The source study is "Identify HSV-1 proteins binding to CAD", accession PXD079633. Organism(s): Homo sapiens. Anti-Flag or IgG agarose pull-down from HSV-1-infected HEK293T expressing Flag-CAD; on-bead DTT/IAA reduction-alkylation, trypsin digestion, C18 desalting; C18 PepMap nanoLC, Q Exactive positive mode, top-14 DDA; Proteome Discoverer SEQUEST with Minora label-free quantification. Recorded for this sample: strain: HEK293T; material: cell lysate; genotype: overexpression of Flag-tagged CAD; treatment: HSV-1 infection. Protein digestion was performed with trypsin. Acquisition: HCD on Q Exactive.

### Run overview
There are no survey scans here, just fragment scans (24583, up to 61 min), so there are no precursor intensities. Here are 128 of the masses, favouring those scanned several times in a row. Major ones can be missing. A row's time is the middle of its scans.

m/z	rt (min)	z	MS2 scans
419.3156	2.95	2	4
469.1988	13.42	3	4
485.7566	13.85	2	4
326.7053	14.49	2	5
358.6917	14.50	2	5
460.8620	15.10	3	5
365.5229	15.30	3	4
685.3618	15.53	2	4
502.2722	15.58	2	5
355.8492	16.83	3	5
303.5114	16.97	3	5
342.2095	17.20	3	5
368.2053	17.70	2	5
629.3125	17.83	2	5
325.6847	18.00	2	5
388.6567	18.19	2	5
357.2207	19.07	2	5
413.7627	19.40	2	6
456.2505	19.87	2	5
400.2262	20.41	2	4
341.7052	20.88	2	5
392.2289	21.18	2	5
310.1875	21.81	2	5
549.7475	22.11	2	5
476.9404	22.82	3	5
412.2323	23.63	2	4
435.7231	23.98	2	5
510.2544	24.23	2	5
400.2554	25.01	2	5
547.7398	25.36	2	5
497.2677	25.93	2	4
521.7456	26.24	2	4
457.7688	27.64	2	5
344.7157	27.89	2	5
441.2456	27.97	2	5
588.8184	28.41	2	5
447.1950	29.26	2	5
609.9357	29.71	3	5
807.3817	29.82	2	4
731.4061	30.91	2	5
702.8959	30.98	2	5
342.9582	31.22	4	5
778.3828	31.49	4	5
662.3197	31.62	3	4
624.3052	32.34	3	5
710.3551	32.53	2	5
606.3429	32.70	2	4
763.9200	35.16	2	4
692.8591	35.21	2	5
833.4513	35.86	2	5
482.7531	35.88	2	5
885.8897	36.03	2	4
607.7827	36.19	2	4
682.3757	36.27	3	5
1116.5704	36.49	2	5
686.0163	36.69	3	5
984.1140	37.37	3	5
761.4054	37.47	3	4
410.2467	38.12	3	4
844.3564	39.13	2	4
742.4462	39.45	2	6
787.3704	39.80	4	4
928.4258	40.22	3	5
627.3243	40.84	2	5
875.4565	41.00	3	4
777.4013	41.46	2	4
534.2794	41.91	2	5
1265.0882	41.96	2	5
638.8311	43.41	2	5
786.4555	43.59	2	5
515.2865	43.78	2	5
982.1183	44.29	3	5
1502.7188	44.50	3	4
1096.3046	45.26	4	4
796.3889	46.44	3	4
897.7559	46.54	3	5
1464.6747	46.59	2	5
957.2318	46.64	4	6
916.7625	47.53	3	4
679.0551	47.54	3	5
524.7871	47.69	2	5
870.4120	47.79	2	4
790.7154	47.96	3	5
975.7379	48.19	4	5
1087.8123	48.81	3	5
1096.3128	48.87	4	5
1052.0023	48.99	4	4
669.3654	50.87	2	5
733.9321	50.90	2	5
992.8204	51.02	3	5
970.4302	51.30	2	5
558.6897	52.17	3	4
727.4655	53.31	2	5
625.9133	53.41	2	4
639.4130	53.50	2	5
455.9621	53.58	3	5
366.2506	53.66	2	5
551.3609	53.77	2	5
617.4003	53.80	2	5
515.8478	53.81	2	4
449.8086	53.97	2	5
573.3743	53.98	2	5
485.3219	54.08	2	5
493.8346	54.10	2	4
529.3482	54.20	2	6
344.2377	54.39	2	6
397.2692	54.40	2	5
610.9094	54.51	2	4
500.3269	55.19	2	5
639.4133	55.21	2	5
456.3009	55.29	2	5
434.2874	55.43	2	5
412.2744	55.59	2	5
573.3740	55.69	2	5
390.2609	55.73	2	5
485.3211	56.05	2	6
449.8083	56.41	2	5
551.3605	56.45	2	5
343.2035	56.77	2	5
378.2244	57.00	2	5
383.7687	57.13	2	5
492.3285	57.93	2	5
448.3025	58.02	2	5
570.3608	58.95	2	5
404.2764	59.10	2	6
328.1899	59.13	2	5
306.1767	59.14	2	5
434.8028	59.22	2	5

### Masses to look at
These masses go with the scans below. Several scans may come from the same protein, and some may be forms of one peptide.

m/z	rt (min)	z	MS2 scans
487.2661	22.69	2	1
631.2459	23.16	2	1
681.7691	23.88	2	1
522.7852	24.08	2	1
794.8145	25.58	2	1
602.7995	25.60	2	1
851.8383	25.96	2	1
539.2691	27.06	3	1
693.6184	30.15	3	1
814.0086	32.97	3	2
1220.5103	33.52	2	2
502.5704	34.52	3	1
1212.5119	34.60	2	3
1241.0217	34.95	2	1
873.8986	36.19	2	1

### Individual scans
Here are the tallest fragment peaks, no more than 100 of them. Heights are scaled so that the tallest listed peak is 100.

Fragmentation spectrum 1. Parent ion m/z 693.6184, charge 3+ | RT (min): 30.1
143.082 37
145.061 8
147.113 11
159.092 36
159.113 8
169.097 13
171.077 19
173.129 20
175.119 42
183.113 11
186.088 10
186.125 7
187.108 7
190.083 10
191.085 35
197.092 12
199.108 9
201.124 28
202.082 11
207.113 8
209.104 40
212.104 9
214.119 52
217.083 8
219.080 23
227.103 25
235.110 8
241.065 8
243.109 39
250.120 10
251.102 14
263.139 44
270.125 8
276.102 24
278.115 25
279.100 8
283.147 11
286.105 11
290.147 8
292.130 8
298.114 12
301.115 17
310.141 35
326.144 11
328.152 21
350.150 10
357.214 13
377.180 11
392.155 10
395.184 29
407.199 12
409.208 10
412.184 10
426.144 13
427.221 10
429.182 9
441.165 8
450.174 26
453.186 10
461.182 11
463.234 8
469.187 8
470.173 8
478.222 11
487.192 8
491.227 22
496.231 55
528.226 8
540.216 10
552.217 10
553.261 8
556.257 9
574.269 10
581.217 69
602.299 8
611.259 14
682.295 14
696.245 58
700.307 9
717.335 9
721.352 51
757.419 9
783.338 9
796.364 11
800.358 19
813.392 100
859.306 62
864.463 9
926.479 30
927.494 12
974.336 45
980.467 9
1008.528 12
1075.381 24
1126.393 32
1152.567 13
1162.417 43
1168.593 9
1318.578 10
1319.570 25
Suggested sequence: VNYNPETVSTDYDMC[Carbamidomethyl]DR
Confidence: secure
Protein: Multifunctional protein CAD (CAD, P27708)
Peaks accounted for: y1 = 175.119, y2 = 290.147, y3 = 450.174, y4 = 581.217, y5 = 696.245, y6 = 859.306, y7 = 974.336, y8 = 1075.381, y9 = 1162.417, b2 = 214.119, b3 = 377.180, b4 = 491.227, b2-NH3 = 197.092, b7-H2O = 800.358, a2 = 186.125, a4 = 463.234, internal PET-H2O = 310.141, internal PET = 328.152, internal NYN = 392.155, internal PETV = 427.221

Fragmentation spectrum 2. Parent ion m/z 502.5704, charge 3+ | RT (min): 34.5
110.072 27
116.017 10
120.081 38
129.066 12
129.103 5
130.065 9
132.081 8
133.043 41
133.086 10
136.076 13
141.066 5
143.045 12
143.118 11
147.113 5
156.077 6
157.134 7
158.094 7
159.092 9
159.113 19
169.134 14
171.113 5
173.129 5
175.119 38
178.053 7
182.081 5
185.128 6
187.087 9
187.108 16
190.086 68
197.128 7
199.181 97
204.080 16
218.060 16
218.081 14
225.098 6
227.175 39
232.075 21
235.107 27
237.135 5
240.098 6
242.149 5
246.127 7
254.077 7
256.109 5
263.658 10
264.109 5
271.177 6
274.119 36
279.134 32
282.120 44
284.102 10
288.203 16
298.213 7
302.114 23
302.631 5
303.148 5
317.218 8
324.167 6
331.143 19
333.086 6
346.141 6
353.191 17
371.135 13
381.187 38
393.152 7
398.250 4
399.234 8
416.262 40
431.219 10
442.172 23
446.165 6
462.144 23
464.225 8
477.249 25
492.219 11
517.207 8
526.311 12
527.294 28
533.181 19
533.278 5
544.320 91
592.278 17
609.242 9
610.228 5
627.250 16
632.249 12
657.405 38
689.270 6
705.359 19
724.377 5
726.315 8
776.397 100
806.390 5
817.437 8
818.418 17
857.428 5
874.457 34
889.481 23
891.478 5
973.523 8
Suggested sequence: DWC[Carbamidomethyl]AVGC[Carbamidomethyl]IQQLR
Confidence: secure
Protein: Multifunctional protein CAD (CAD, P27708)
Peaks accounted for: y1 = 175.119, y2 = 288.203, y3 = 416.262, y4 = 544.320, y5 = 657.405, y6 = 817.437, y7 = 874.457, y8 = 973.523, b2 = 302.114, b3 = 462.144, b4 = 533.181, b5 = 632.249, b6 = 689.270, y1-NH3 = 158.094, y2-NH3 = 271.177, y3-H2O = 398.250, y3-NH3 = 399.234, y4-H2O = 526.311, y4-NH3 = 527.294, y7-NH3 = 857.428, b2-H2O = 284.102, a2 = 274.119, internal C[Carbamidomethyl]AV = 331.143, Imm-C(cam) = 133.043, Imm-W = 159.092

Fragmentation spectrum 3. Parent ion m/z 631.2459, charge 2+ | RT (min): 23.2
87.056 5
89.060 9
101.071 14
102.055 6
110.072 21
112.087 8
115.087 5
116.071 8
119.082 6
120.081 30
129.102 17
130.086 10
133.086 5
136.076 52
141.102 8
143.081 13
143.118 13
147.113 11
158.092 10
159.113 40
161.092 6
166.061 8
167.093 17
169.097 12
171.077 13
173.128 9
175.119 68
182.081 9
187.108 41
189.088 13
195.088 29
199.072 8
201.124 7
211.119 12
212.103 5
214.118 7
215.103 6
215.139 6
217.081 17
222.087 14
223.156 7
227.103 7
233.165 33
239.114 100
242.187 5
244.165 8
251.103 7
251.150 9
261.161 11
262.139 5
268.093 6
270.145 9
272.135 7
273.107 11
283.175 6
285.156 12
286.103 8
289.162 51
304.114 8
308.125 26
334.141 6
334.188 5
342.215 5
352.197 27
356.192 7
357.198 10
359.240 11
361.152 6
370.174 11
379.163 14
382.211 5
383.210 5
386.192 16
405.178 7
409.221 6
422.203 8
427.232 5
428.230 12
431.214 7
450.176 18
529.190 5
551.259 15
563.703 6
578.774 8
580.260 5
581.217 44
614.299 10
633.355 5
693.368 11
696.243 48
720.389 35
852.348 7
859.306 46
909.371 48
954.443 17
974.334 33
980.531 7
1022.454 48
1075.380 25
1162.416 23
Against scan 1, this peptide measures about 817.36 Da lighter. The peaks in common include scan 1's y1, y3, y4, y5, y6, y7, y8 and y9.
Suggested sequence: VSTDYDMC[Carbamidomethyl]DR
Confidence: secure
Protein: Multifunctional protein CAD (CAD, P27708)
Peaks accounted for: y1 = 175.119, y3 = 450.176, y4 = 581.217, y5 = 696.243, y6 = 859.306, y7 = 974.334, y8 = 1075.380, y9 = 1162.416, b2 = 187.108, y1-NH3 = 158.092, y2-H2O = 272.135, y8-H2O++ = 529.190, b2-H2O = 169.097, b3-H2O = 270.145, a2 = 159.113, internal STD-H2O = 286.103, internal STD = 304.114, Imm-R-NH3 = 112.087, Imm-Y = 136.076

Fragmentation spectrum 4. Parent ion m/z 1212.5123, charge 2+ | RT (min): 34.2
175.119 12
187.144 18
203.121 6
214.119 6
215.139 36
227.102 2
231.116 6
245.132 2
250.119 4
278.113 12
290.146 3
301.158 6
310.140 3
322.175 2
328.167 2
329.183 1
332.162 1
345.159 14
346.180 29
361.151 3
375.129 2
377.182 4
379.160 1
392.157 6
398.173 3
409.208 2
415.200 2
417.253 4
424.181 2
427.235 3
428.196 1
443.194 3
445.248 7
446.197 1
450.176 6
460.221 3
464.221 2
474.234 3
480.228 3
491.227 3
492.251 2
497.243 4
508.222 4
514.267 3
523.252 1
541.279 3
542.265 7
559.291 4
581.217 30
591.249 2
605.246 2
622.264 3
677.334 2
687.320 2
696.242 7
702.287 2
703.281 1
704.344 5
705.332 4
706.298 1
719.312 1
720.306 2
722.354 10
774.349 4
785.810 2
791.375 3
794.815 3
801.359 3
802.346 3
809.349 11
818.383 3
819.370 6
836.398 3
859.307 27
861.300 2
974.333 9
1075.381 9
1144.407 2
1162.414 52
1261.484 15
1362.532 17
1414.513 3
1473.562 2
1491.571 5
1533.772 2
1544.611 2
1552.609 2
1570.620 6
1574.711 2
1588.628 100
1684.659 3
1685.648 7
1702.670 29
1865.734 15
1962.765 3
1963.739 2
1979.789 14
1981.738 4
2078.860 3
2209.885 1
Compared with scan 1, this peptide measures about 345.18 Da heavier. The peaks in common include that scan's y2, y3, y4, y5, y6, y7, y8 and y9. Shifted by that mass: scan 1's b2 to 559.291 (b5 here), b3 to 722.354 (b6 here), b4 to 836.398 (b7 here).
Suggested sequence: TIMVNYNPETVSTDYDMC[Carbamidomethyl]DR
Confidence: secure
Protein: Multifunctional protein CAD (CAD, P27708)
Peaks accounted for: y1 = 175.119, y2 = 290.146, y3 = 450.176, y4 = 581.217, y5 = 696.242, y6 = 859.307, y7 = 974.333, y8 = 1075.381, y9 = 1162.414, y10 = 1261.484, y11 = 1362.532, y12 = 1491.571, y13 = 1588.628, y13++ = 794.815, y14 = 1702.670, y15 = 1865.734, y16 = 1979.789, y17 = 2078.860, y18 = 2209.885, b2 = 215.139, b3 = 346.180, b4 = 445.248, b5 = 559.291, b6 = 722.354, b7 = 836.398, y9-H2O = 1144.407, y12-H2O = 1473.562, y13-H2O = 1570.620, y13-H2O++ = 785.810, y14-H2O = 1684.659, y14-NH3 = 1685.648, y16-NH3 = 1962.765, b3-H2O = 328.167, b4-H2O = 427.235, b5-H2O = 541.279, b5-NH3 = 542.265, b6-H2O = 704.344, b6-NH3 = 705.332, b7-H2O = 818.383, b7-NH3 = 819.370, a2 = 187.144, a4 = 417.253, internal MV-CO = 203.121, internal VN = 214.119, internal PE = 227.102, internal MV = 231.116, internal IM = 245.132, internal NY-CO = 250.119, internal NY = 278.113, internal MVN = 345.159, internal VNY = 377.182, internal NYN = 392.157, internal VNYN = 491.227, internal MVNY = 508.222

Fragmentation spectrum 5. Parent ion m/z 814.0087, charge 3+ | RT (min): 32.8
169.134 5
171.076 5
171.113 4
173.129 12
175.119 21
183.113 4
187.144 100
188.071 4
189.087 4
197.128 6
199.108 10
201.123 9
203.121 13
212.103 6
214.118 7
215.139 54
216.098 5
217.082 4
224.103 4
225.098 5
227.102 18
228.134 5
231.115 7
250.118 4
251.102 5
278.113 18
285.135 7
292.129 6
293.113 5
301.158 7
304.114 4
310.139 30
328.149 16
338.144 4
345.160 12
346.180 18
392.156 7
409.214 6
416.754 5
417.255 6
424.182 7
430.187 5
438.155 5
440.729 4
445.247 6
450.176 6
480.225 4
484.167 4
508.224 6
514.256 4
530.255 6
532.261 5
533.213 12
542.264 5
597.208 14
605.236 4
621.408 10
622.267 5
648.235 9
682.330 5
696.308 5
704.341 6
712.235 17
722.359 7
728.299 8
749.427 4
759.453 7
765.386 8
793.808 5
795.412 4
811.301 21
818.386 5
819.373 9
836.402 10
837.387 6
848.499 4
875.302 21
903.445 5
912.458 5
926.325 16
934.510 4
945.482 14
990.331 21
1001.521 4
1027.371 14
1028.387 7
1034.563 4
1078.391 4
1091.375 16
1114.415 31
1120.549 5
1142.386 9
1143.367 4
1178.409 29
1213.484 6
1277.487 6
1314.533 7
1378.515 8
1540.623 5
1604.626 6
Against scan 4, this peptide measures about 15.99 Da heavier. The peaks in common include that scan's b2, b3, b4, b6, b7, y1 and y3. Moved by the same mass: that scan's y4 to 597.208, y5 to 712.235, y6 to 875.302, y7 to 990.331, y8 to 1091.375.
Suggested sequence: TIMVNYNPETVSTDYDM[Oxidation]C[Carbamidomethyl]DR
Confidence: secure
Protein: Multifunctional protein CAD (CAD, P27708)
Peaks accounted for: y1 = 175.119, y3 = 450.176, y4 = 597.208, y5 = 712.235, y6 = 875.302, y6++ = 438.155, y7 = 990.331, y8 = 1091.375, y9 = 1178.409, y10 = 1277.487, y11 = 1378.515, y13 = 1604.626, b2 = 215.139, b3 = 346.180, b4 = 445.247, b6 = 722.359, b7 = 836.402, y3-NH3++ = 217.082, y4-CH4SO = 533.213, y6-CH4SO = 811.301, y7-CH4SO = 926.325, y9-CH4SO = 1114.415, y10-CH4SO = 1213.484, y11-CH4SO = 1314.533, y13-CH4SO = 1540.623, y13-H2O++ = 793.808, b2-H2O = 197.128, b5-NH3 = 542.264, b6-H2O = 704.341, b7-H2O = 818.386, b7-NH3 = 819.373, a2 = 187.144, a4 = 417.255, internal ST-H2O = 171.076, internal TV-CO = 173.129, internal TV-H2O = 183.113, internal ST = 189.087, internal PE-CO = 199.108, internal TV = 201.123, internal MV-CO = 203.121, internal NP = 212.103, internal VN = 214.118, internal PE = 227.102, internal MV = 231.115, internal NY-CO = 250.118, internal NY = 278.113, internal STD = 304.114, internal PET-H2O = 310.139, internal PET = 328.149, internal MVN = 345.160, internal NYN = 392.156, internal MVNY = 508.224

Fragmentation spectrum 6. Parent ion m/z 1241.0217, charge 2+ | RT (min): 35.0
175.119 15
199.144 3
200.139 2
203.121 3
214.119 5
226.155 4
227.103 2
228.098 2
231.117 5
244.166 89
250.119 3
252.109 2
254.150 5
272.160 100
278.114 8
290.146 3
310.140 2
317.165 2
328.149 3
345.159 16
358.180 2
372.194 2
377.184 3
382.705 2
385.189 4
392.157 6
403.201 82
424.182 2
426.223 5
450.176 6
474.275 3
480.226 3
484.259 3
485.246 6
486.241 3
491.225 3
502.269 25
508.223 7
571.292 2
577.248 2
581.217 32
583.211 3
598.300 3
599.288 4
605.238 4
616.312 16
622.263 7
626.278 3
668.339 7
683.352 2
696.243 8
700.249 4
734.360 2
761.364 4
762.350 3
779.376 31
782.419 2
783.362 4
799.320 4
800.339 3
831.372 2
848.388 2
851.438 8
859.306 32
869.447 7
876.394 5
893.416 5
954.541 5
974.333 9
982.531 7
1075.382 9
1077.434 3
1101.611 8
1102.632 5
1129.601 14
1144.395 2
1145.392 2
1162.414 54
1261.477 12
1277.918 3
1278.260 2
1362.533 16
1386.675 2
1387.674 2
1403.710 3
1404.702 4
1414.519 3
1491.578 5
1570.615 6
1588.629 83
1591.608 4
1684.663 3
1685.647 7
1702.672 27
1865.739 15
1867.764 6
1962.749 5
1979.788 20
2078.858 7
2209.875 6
Suggested sequence: [Carbamidomethyl]-TIMVNYNPETVSTDYDMC[Carbamidomethyl]DR
Confidence: uncertain
Protein: Multifunctional protein CAD (CAD, P27708), if the peptide is right
Peaks accounted for: y1 = 175.119, y2 = 290.146, y3 = 450.176, y4 = 581.217, y5 = 696.243, y6 = 859.306, y7 = 974.333, y8 = 1075.382, y9 = 1162.414, y10 = 1261.477, y11 = 1362.533, y12 = 1491.578, y13 = 1588.629, y14 = 1702.672, y15 = 1865.739, y16 = 1979.788, y17 = 2078.858, y18 = 2209.875, b2 = 272.160, b3 = 403.201, b4 = 502.269, b5 = 616.312, b6 = 779.376, b7 = 893.416, y9-H2O = 1144.395, y9-NH3 = 1145.392, y13-H2O = 1570.615, y14-H2O = 1684.663, y14-NH3 = 1685.647, y16-NH3 = 1962.749, b2-H2O = 254.150, b3-H2O = 385.189, b4-H2O = 484.259, b5-H2O = 598.300, b5-NH3 = 599.288, b6-H2O = 761.364, b6-NH3 = 762.350, b7-NH3 = 876.394, a2 = 244.166, a4 = 474.275, internal MV-CO = 203.121, internal VN = 214.119, internal PE = 227.103, internal MV = 231.117, internal NY-CO = 250.119, internal NY = 278.114, internal PET-H2O = 310.140, internal PET = 328.149, internal MVN = 345.159, internal VNY = 377.184, internal NYN = 392.157, internal VNYN = 491.225, internal MVNY = 508.223

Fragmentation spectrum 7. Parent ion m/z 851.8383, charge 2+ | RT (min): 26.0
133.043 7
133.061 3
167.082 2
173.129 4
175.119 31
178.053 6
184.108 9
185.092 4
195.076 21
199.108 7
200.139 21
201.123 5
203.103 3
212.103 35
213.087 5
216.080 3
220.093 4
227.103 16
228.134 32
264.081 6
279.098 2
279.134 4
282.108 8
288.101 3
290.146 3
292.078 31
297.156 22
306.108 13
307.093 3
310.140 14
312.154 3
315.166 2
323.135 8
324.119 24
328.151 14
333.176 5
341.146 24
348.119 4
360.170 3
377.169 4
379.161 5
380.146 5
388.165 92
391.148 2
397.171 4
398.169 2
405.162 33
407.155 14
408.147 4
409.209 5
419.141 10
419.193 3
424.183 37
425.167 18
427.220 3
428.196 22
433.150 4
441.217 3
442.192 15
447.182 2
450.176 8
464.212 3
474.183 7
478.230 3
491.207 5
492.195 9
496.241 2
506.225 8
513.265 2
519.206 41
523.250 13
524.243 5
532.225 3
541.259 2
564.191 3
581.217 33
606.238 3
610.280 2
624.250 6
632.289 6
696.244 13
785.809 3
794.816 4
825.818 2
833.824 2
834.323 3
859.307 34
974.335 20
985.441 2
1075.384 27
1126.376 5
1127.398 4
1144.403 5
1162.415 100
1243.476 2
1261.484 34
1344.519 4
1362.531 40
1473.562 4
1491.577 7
Relative to scan 1, the neutral mass is about 376.17 Da lighter. Recurring here: that scan's y2, y3, y4, y5, y6, y7, y8 and y9.
Suggested sequence: NPETVSTDYDMC[Carbamidomethyl]DR
Confidence: secure
Protein: Multifunctional protein CAD (CAD, P27708)
Peaks accounted for: y1 = 175.119, y2 = 290.146, y3 = 450.176, y4 = 581.217, y5 = 696.244, y6 = 859.307, y7 = 974.335, y8 = 1075.384, y9 = 1162.415, y10 = 1261.484, y11 = 1362.531, y12 = 1491.577, y13++ = 794.816, b2 = 212.103, b3 = 341.146, b4 = 442.192, b5 = 541.259, y3-NH3 = 433.150, y4-NH3 = 564.191, y9-H2O = 1144.403, y10-H2O = 1243.476, y11-H2O = 1344.519, y12-H2O = 1473.562, y13-H2O++ = 785.809, b2-NH3 = 195.076, b3-H2O = 323.135, b3-NH3 = 324.119, b4-H2O = 424.183, b4-NH3 = 425.167, b5-H2O = 523.250, b6-H2O = 610.280, a2 = 184.108, a5 = 513.265, internal TV-CO = 173.129, internal PE-CO = 199.108, internal TV = 201.123, internal PE = 227.103, internal DY = 279.098, internal MC[Carbamidomethyl] = 292.078, internal PET-H2O = 310.140, internal PET = 328.151, internal TDY = 380.146, internal PETV = 427.220, Imm-C(cam) = 133.043

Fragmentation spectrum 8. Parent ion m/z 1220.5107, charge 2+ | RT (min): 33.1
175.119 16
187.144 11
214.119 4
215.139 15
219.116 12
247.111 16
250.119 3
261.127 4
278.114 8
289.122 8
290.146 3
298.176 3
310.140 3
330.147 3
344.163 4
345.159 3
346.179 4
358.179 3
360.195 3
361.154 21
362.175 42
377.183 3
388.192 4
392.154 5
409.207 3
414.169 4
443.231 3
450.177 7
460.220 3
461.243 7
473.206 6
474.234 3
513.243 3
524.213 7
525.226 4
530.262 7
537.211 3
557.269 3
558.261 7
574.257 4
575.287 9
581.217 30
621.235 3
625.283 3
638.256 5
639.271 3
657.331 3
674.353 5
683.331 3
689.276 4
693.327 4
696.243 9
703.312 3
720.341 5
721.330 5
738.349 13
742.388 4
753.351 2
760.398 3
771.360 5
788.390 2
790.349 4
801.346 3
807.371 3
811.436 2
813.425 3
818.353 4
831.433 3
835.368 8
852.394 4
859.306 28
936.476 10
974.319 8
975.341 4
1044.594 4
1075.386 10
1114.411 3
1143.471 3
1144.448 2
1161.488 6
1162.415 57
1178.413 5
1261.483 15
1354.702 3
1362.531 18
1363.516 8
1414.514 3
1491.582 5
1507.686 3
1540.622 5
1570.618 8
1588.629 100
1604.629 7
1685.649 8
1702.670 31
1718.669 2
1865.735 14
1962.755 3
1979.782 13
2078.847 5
Same neutral mass as scan 5, in a different charge state and at about the same time. A modification may sit on another residue here, which would move the fragments between the two sites. Recurring here: scan 5's b2, y1 and y3.
Suggested sequence: TIM[Oxidation]VNYNPETVSTDYDMC[Carbamidomethyl]DR
Confidence: secure
Protein: Multifunctional protein CAD (CAD, P27708)
Peaks accounted for: y1 = 175.119, y2 = 290.146, y3 = 450.177, y4 = 581.217, y5 = 696.243, y6 = 859.306, y8 = 1075.386, y9 = 1162.415, y10 = 1261.483, y11 = 1362.531, y12 = 1491.582, y13 = 1588.629, y14 = 1702.670, y15 = 1865.735, y16 = 1979.782, y17 = 2078.847, b2 = 215.139, b3 = 362.175, b4 = 461.243, b5 = 575.287, b6 = 738.349, b7 = 852.394, y13-H2O = 1570.618, y14-NH3 = 1685.649, y16-NH3 = 1962.755, b3-CH4SO = 298.176, b3-H2O = 344.163, b4-H2O = 443.231, b5-NH3 = 558.261, b6-CH4SO = 674.353, b6-H2O = 720.341, b6-NH3 = 721.330, b7-CH4SO = 788.390, b7-NH3 = 835.368, a2 = 187.144, internal VN = 214.119, internal M[Oxidation]V-CO = 219.116, internal M[Oxidation]V = 247.111, internal NY-CO = 250.119, internal IM[Oxidation] = 261.127, internal NY = 278.114, internal IM[Oxidation]V = 360.195, internal M[Oxidation]VN = 361.154, internal VNY = 377.183, internal NYN = 392.154

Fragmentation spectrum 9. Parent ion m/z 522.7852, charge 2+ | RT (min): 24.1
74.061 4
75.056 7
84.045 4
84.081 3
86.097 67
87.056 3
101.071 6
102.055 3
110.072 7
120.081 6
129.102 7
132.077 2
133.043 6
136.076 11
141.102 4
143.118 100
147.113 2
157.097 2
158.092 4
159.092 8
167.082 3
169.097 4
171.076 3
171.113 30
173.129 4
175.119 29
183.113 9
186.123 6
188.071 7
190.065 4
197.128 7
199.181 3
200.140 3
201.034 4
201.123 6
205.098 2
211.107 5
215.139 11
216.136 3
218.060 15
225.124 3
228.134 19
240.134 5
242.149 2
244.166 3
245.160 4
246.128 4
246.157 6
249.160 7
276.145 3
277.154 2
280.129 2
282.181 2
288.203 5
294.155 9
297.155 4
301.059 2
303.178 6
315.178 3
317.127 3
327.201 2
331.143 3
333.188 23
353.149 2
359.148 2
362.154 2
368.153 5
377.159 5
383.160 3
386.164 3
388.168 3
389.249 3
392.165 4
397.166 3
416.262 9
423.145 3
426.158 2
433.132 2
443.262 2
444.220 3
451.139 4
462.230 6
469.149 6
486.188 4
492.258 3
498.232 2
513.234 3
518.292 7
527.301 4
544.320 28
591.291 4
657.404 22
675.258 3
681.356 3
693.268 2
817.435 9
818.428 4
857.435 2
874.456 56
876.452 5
Compared with scan 2, the neutral mass is about 461.13 Da lighter. The peaks in common include that scan's y1, y2, y3, y4, y5, y6 and y7. Shifted by that mass: that scan's b5 to 171.113 (b2 here), b6 to 228.134 (b3 here).
Suggested sequence: AVGC[Carbamidomethyl]IQQLR
Confidence: secure
Protein: Multifunctional protein CAD (CAD, P27708)
Peaks accounted for: y1 = 175.119, y2 = 288.203, y3 = 416.262, y4 = 544.320, y5 = 657.404, y6 = 817.435, y7 = 874.456, b2 = 171.113, b3 = 228.134, b4 = 388.168, y1-NH3 = 158.092, y7-NH3 = 857.435, a2 = 143.118, a3 = 200.140, internal VG-CO = 129.102, internal VG = 157.097, internal GC[Carbamidomethyl]-CO = 190.065, internal GC[Carbamidomethyl] = 218.060, internal IQ = 242.149, internal VGC[Carbamidomethyl] = 317.127, internal GC[Carbamidomethyl]I = 331.143, Imm-Q-NH3 = 84.045, Imm-L/I = 86.097, Imm-Q = 101.071, Imm-C(cam) = 133.043

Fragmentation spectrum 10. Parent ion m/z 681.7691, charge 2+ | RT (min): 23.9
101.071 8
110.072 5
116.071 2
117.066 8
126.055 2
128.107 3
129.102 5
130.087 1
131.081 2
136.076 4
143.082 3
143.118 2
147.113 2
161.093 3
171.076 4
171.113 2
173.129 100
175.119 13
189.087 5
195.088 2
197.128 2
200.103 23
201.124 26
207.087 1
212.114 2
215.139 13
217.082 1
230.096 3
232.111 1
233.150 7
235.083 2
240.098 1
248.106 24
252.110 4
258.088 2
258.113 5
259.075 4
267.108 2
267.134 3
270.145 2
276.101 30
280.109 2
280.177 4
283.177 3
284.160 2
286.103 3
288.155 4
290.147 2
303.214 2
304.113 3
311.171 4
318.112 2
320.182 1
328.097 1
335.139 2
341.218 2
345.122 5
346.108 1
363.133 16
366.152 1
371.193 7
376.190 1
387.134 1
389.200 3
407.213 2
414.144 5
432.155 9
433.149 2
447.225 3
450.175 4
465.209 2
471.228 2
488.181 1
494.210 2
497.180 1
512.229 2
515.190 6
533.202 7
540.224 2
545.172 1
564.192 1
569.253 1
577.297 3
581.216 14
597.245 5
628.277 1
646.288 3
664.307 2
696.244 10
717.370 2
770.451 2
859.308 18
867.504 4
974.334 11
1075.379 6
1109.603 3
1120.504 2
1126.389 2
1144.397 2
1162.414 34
Compared with scan 3, the neutral mass is about 101.05 Da heavier. The peaks in common include scan 3's y1, y3, y4, y5, y6, y7, y8 and y9. Shifted by that mass: that scan's b2 to 288.155 (b3 here).
Suggested sequence: TVSTDYDMC[Carbamidomethyl]DR
Confidence: secure
Protein: Multifunctional protein CAD (CAD, P27708)
Peaks accounted for: y1 = 175.119, y2 = 290.147, y3 = 450.175, y4 = 581.216, y5 = 696.244, y6 = 859.308, y7 = 974.334, y8 = 1075.379, y9 = 1162.414, b2 = 201.124, b3 = 288.155, b4 = 389.200, y3-NH3 = 433.149, y4-NH3 = 564.192, y9-H2O = 1144.397, b3-H2O = 270.145, b4-H2O = 371.193, a2 = 173.129, internal ST-CO = 161.093, internal ST-H2O = 171.076, internal ST = 189.087, internal TD = 217.082, internal STD-H2O = 286.103, internal STD = 304.113, Imm-Y = 136.076

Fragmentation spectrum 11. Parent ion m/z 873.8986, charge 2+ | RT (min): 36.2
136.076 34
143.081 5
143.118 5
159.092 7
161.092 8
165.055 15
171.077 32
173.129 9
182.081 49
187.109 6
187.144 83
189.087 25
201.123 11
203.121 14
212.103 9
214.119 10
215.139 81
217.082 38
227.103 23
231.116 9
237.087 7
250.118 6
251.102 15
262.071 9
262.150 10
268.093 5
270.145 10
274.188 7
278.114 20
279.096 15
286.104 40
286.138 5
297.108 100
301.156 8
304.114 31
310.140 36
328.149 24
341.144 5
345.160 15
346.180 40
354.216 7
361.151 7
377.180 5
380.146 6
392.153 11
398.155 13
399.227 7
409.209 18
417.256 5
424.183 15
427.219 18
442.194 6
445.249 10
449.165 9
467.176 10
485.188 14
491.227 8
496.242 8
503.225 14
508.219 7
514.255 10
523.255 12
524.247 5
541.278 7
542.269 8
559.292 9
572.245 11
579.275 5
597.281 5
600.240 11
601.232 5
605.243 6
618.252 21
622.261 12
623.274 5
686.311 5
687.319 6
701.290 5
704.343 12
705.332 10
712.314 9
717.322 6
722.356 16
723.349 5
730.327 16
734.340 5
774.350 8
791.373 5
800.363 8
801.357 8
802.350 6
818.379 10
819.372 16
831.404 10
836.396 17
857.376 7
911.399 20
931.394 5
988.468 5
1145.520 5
Relative to scan 4, the neutral mass is about 677.23 Da lighter. Shared peaks include that scan's b2, b3, b4, b5, b6 and b7. Moved by the same mass: that scan's y6 to 182.081 (y1 here), y7 to 297.108 (y2 here), y8 to 398.155 (y3 here), y9 to 485.188 (y4 here), y13 to 911.399 (y8 here).
Suggested sequence: TIMVNYNPETVSTDY
Confidence: secure
Protein: Multifunctional protein CAD (CAD, P27708)
Peaks accounted for: y1 = 182.081, y2 = 297.108, y3 = 398.155, y4 = 485.188, y8 = 911.399, b2 = 215.139, b3 = 346.180, b4 = 445.249, b5 = 559.292, b6 = 722.356, b7 = 836.396, y2-H2O = 279.096, y3-H2O = 380.146, y4-H2O = 467.176, b5-H2O = 541.278, b5-NH3 = 542.269, b6-H2O = 704.343, b6-NH3 = 705.332, b7-H2O = 818.379, b7-NH3 = 819.372, b10-H2O = 1145.520, a2 = 187.144, a4 = 417.256, internal ST-CO = 161.092, internal ST-H2O = 171.077, internal TV-CO = 173.129, internal VS = 187.109, internal ST = 189.087, internal TV = 201.123, internal MV-CO = 203.121, internal NP = 212.103, internal VN = 214.119, internal TD = 217.082, internal PE = 227.103, internal MV = 231.116, internal NY-CO = 250.118, internal NY = 278.114, internal STD-H2O = 286.104, internal STD = 304.114, internal PET-H2O = 310.140, internal PET = 328.149, internal NPE = 341.144, internal MVN = 345.160, internal VNY = 377.180, internal PETV = 427.219, internal NPET = 442.194, internal VNYN = 491.227, internal PETVS = 514.255, Imm-Y = 136.076

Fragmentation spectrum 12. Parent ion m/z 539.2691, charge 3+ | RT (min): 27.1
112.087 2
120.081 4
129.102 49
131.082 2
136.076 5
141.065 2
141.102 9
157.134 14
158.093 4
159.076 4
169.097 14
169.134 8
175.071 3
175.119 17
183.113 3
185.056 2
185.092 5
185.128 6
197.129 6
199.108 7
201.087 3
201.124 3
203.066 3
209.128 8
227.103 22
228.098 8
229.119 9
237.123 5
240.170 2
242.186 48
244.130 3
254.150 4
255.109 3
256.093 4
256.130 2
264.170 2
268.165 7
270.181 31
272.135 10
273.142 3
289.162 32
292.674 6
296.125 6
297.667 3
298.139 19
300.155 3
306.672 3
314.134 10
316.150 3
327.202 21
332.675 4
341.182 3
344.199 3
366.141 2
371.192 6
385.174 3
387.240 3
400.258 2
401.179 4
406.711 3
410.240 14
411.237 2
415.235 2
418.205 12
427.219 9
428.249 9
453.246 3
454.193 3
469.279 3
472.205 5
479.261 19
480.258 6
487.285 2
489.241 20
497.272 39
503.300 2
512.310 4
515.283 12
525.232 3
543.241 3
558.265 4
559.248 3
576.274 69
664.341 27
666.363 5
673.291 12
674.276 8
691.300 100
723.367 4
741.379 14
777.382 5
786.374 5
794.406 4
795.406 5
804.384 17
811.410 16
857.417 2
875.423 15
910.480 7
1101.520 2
Suggested sequence: [Carbamidomethyl]-VLGTSPEAIDSAENR
Confidence: favoured
Protein: Multifunctional protein CAD (CAD, P27708), if the peptide is right
Peaks accounted for: y1 = 175.119, y2 = 289.162, y3 = 418.205, y4 = 489.241, y5 = 576.274, y6 = 691.300, y7 = 804.384, y8 = 875.423, y10 = 1101.520, b2 = 270.181, b3 = 327.202, b4 = 428.249, b5 = 515.283, b7 = 741.379, y1-NH3 = 158.093, y2-NH3 = 272.135, y3-NH3 = 401.179, y5-H2O = 558.265, y5-NH3 = 559.248, y6-H2O = 673.291, y6-NH3 = 674.276, y7-H2O = 786.374, y8-H2O = 857.417, b4-H2O = 410.240, b5-H2O = 497.272, b7-H2O = 723.367, b8-H2O = 794.406, a1 = 129.102, a2 = 242.186, a4 = 400.258, a5 = 487.285, internal GT-CO = 131.082, internal GT-H2O = 141.065, internal AI-CO = 157.134, internal GT = 159.076, internal DS-CO = 175.071, internal DS-H2O = 185.056, internal SP = 185.092, internal AI = 185.128, internal PE-CO = 199.108, internal EA = 201.087, internal ID-CO = 201.124, internal DS = 203.066, internal PE = 227.103, internal ID = 229.119, internal SPE-H2O = 296.125, internal PEA = 298.139, internal AID = 300.155, internal SPE = 314.134, internal IDS = 316.150, internal SPEA = 385.174, Imm-R-NH3 = 112.087

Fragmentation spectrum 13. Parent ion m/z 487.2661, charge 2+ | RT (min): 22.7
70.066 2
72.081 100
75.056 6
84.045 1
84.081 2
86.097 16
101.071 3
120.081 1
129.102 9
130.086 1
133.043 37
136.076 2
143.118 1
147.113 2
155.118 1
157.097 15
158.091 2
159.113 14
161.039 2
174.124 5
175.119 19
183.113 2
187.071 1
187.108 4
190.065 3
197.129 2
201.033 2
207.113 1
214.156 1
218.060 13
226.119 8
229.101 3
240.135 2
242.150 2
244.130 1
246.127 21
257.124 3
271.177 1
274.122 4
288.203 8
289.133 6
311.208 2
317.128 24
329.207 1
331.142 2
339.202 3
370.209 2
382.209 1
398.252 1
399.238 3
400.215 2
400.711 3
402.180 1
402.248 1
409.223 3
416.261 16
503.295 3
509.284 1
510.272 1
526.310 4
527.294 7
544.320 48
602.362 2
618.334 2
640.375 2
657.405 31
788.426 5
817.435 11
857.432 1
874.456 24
Compared with scan 9, this peptide measures about 71.04 Da lighter. Recurring here: scan 9's y1, y2, y3, y4, y5, y6 and y7. Moved by the same mass: scan 9's b3 to 157.097 (b2 here), b4 to 317.128 (b3 here).
Suggested sequence: VGC[Carbamidomethyl]IQQLR
Confidence: secure
Protein: Multifunctional protein CAD (CAD, P27708)
Peaks accounted for: y1 = 175.119, y2 = 288.203, y3 = 416.261, y4 = 544.320, y5 = 657.405, y5++ = 329.207, y6 = 817.435, y6++ = 409.223, y7 = 874.456, b2 = 157.097, b3 = 317.128, y1-NH3 = 158.091, y2-NH3 = 271.177, y3-H2O = 398.252, y3-NH3 = 399.238, y4-H2O = 526.310, y4-NH3 = 527.294, y5-NH3 = 640.375, y6-NH3++ = 400.711, y7-NH3 = 857.432, a2 = 129.102, a3 = 289.133, internal GC[Carbamidomethyl]-CO = 190.065, internal IQ-CO = 214.156, internal GC[Carbamidomethyl] = 218.060, internal IQ = 242.150, internal C[Carbamidomethyl]I-CO = 246.127, internal QQ = 257.124, internal C[Carbamidomethyl]I = 274.122, internal GC[Carbamidomethyl]I = 331.142, internal IQQ = 370.209, internal C[Carbamidomethyl]IQ = 402.180, Imm-V = 72.081, Imm-Q-NH3 = 84.045, Imm-L/I = 86.097, Imm-Q = 101.071, Imm-C(cam) = 133.043

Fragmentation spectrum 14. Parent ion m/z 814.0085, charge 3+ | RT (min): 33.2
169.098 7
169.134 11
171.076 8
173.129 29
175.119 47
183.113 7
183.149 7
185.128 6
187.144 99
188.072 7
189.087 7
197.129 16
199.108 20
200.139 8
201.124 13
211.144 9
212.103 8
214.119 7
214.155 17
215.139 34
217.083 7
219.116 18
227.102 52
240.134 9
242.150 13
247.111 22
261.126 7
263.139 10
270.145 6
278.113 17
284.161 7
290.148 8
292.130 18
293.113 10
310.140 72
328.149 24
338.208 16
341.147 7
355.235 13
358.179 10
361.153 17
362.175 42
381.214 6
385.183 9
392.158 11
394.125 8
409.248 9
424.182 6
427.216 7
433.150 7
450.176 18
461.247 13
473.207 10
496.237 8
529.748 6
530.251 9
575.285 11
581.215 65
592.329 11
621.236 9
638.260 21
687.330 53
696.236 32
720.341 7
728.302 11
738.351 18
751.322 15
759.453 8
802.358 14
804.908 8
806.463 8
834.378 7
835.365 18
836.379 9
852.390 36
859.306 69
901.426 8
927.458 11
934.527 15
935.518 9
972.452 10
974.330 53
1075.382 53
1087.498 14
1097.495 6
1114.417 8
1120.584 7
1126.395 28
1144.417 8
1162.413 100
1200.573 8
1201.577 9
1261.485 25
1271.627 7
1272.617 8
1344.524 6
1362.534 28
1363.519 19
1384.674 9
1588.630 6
Same precursor as scan 5 and at about the same time. A modification may sit on another residue here, which would move the fragments between the two sites. Shared peaks include that scan's b2, y1 and y3.
Suggested sequence: TIM[Oxidation]VNYNPETVSTDYDMC[Carbamidomethyl]DR
Confidence: secure
Protein: Multifunctional protein CAD (CAD, P27708)
Peaks accounted for: y1 = 175.119, y2 = 290.148, y3 = 450.176, y4 = 581.215, y5 = 696.236, y6 = 859.306, y7 = 974.330, y8 = 1075.382, y9 = 1162.413, y10 = 1261.485, y11 = 1362.534, y13 = 1588.630, b2 = 215.139, b3 = 362.175, b4 = 461.247, b5 = 575.285, b6 = 738.351, b7 = 852.390, y3-NH3 = 433.150, y3-NH3++ = 217.083, y9-H2O = 1144.417, y11-H2O = 1344.524, b2-H2O = 197.129, b6-H2O = 720.341, b7-H2O = 834.378, b7-NH3 = 835.365, a2 = 187.144, internal ST-H2O = 171.076, internal TV-CO = 173.129, internal TV-H2O = 183.113, internal ST = 189.087, internal PE-CO = 199.108, internal TV = 201.124, internal NP = 212.103, internal VN = 214.119, internal M[Oxidation]V-CO = 219.116, internal PE = 227.102, internal M[Oxidation]V = 247.111, internal IM[Oxidation] = 261.126, internal NY = 278.113, internal PET-H2O = 310.140, internal PET = 328.149, internal NPE = 341.147, internal M[Oxidation]VN = 361.153, internal NYN = 392.158, internal DYD = 394.125, internal PETV = 427.216

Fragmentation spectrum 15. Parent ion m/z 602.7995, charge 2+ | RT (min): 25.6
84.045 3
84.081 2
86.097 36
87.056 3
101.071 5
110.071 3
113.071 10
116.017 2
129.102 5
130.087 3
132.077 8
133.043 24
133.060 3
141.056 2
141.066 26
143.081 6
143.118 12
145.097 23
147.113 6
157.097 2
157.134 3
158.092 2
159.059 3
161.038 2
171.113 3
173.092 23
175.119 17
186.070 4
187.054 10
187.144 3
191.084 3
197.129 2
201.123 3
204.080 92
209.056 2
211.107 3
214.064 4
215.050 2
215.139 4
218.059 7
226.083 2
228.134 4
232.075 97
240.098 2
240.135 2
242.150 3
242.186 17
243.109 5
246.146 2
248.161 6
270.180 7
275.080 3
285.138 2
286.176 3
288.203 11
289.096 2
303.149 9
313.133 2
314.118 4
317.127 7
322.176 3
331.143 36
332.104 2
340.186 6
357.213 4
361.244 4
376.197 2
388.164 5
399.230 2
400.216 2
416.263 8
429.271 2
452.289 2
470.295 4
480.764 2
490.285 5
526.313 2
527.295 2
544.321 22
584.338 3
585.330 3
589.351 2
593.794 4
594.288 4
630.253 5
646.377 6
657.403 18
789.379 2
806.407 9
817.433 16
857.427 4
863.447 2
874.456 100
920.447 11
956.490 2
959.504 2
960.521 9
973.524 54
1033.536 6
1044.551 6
Relative to scan 9, the neutral mass is about 160.03 Da heavier. Shared peaks include scan 9's y1, y2, y3, y4, y5, y6 and y7. Shifted by that mass: that scan's b2 to 331.143 (b3 here), b3 to 388.164 (b4 here).
Suggested sequence: C[Carbamidomethyl]AVGC[Carbamidomethyl]IQQLR
Confidence: secure
Protein: Multifunctional protein CAD (CAD, P27708)
Peaks accounted for: y1 = 175.119, y2 = 288.203, y3 = 416.263, y4 = 544.321, y5 = 657.403, y6 = 817.433, y7 = 874.456, y8 = 973.524, b2 = 232.075, b3 = 331.143, b4 = 388.164, y1-NH3 = 158.092, y3-NH3 = 399.230, y4-H2O = 526.313, y4-NH3 = 527.295, y7-NH3 = 857.427, y8-NH3 = 956.490, b2-H2O = 214.064, b3-H2O = 313.133, a1 = 133.043, a2 = 204.080, a3 = 303.149, p-H2O++ = 593.794, p-NH3++ = 594.288, internal VG-CO = 129.102, internal AV-CO = 143.118, internal VG = 157.097, internal AV = 171.113, internal GC[Carbamidomethyl] = 218.059, internal AVG = 228.134, internal IQ = 242.150, internal VGC[Carbamidomethyl] = 317.127, Imm-Q-NH3 = 84.045, Imm-L/I = 86.097, Imm-Q = 101.071

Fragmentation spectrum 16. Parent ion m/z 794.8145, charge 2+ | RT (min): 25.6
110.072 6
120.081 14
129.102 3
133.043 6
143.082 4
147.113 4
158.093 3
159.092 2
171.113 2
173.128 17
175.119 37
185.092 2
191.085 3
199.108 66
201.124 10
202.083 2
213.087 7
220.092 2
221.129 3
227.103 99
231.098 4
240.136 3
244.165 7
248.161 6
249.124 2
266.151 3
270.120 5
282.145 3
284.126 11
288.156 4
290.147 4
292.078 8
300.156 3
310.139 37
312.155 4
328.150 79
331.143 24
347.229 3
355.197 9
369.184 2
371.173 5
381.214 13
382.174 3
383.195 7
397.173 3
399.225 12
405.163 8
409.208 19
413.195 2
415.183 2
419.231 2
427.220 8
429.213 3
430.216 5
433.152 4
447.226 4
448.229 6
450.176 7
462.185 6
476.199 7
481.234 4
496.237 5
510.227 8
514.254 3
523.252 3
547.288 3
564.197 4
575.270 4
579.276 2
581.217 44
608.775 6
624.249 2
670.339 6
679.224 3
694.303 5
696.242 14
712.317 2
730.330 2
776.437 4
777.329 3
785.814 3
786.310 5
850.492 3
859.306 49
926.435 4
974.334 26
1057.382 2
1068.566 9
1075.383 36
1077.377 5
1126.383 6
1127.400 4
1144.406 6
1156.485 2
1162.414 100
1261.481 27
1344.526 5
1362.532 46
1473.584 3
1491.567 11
Against scan 7, the neutral mass is about 114.05 Da lighter. Recurring here: scan 7's y5, y6, y7, y8, y9, y10, y11 and y12. Moved by the same mass: scan 7's b3 to 227.103 (b2 here), b4 to 328.150 (b3 here), b5 to 427.220 (b4 here).
Suggested sequence: PETVSTDYDMC[Carbamidomethyl]DR
Confidence: secure
Protein: Multifunctional protein CAD (CAD, P27708)
Peaks accounted for: y1 = 175.119, y2 = 290.147, y3 = 450.176, y4 = 581.217, y5 = 696.242, y6 = 859.306, y7 = 974.334, y8 = 1075.383, y9 = 1162.414, y10 = 1261.481, y11 = 1362.532, y12 = 1491.567, b2 = 227.103, b3 = 328.150, b4 = 427.220, b5 = 514.254, b7 = 730.330, y1-NH3 = 158.093, y3-NH3 = 433.152, y5-NH3 = 679.224, y9-H2O = 1144.406, y11-H2O = 1344.526, b3-H2O = 310.139, b4-H2O = 409.208, b5-H2O = 496.237, b7-H2O = 712.317, a2 = 199.108, a3 = 300.156, a4 = 399.225, p-H2O++ = 785.814, p-NH3++ = 786.310, internal TV-CO = 173.128, internal TV = 201.124, internal ET-H2O = 213.087, internal ET = 231.098, internal TVS = 288.156, internal MC[Carbamidomethyl] = 292.078, Imm-C(cam) = 133.043

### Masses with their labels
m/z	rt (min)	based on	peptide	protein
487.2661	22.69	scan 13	VGC[Carbamidomethyl]IQQLR	CAD
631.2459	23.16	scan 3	VSTDYDMC[Carbamidomethyl]DR	CAD
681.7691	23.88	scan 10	TVSTDYDMC[Carbamidomethyl]DR	CAD
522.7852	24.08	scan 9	AVGC[Carbamidomethyl]IQQLR	CAD
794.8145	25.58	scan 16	PETVSTDYDMC[Carbamidomethyl]DR	CAD
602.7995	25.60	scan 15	C[Carbamidomethyl]AVGC[Carbamidomethyl]IQQLR	CAD
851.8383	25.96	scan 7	NPETVSTDYDMC[Carbamidomethyl]DR	CAD
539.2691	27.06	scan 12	[Carbamidomethyl]-VLGTSPEAIDSAENR (uncertain)	CAD, if the peptide is right
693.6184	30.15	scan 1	VNYNPETVSTDYDMC[Carbamidomethyl]DR	CAD
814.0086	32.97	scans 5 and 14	TIM[Oxidation]VNYNPETVSTDYDMC[Carbamidomethyl]DR	CAD
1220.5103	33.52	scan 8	TIM[Oxidation]VNYNPETVSTDYDMC[Carbamidomethyl]DR	CAD
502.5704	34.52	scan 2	DWC[Carbamidomethyl]AVGC[Carbamidomethyl]IQQLR	CAD
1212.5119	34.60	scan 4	TIMVNYNPETVSTDYDMC[Carbamidomethyl]DR	CAD
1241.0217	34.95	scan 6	[Carbamidomethyl]-TIMVNYNPETVSTDYDMC[Carbamidomethyl]DR (only a guess)	CAD, if the peptide is right
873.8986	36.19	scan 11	TIMVNYNPETVSTDY	CAD

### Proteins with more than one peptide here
- Scans 1, 2, 3, 4, 5, 7, 8, 9, 10, 11, 13, 14, 15 and 16: 11 peptides of Multifunctional protein CAD (CAD, P27708). These scans cover residues 952-963 and 969-988 of its 2225 residues. Scans 6 and 12 may belong here too.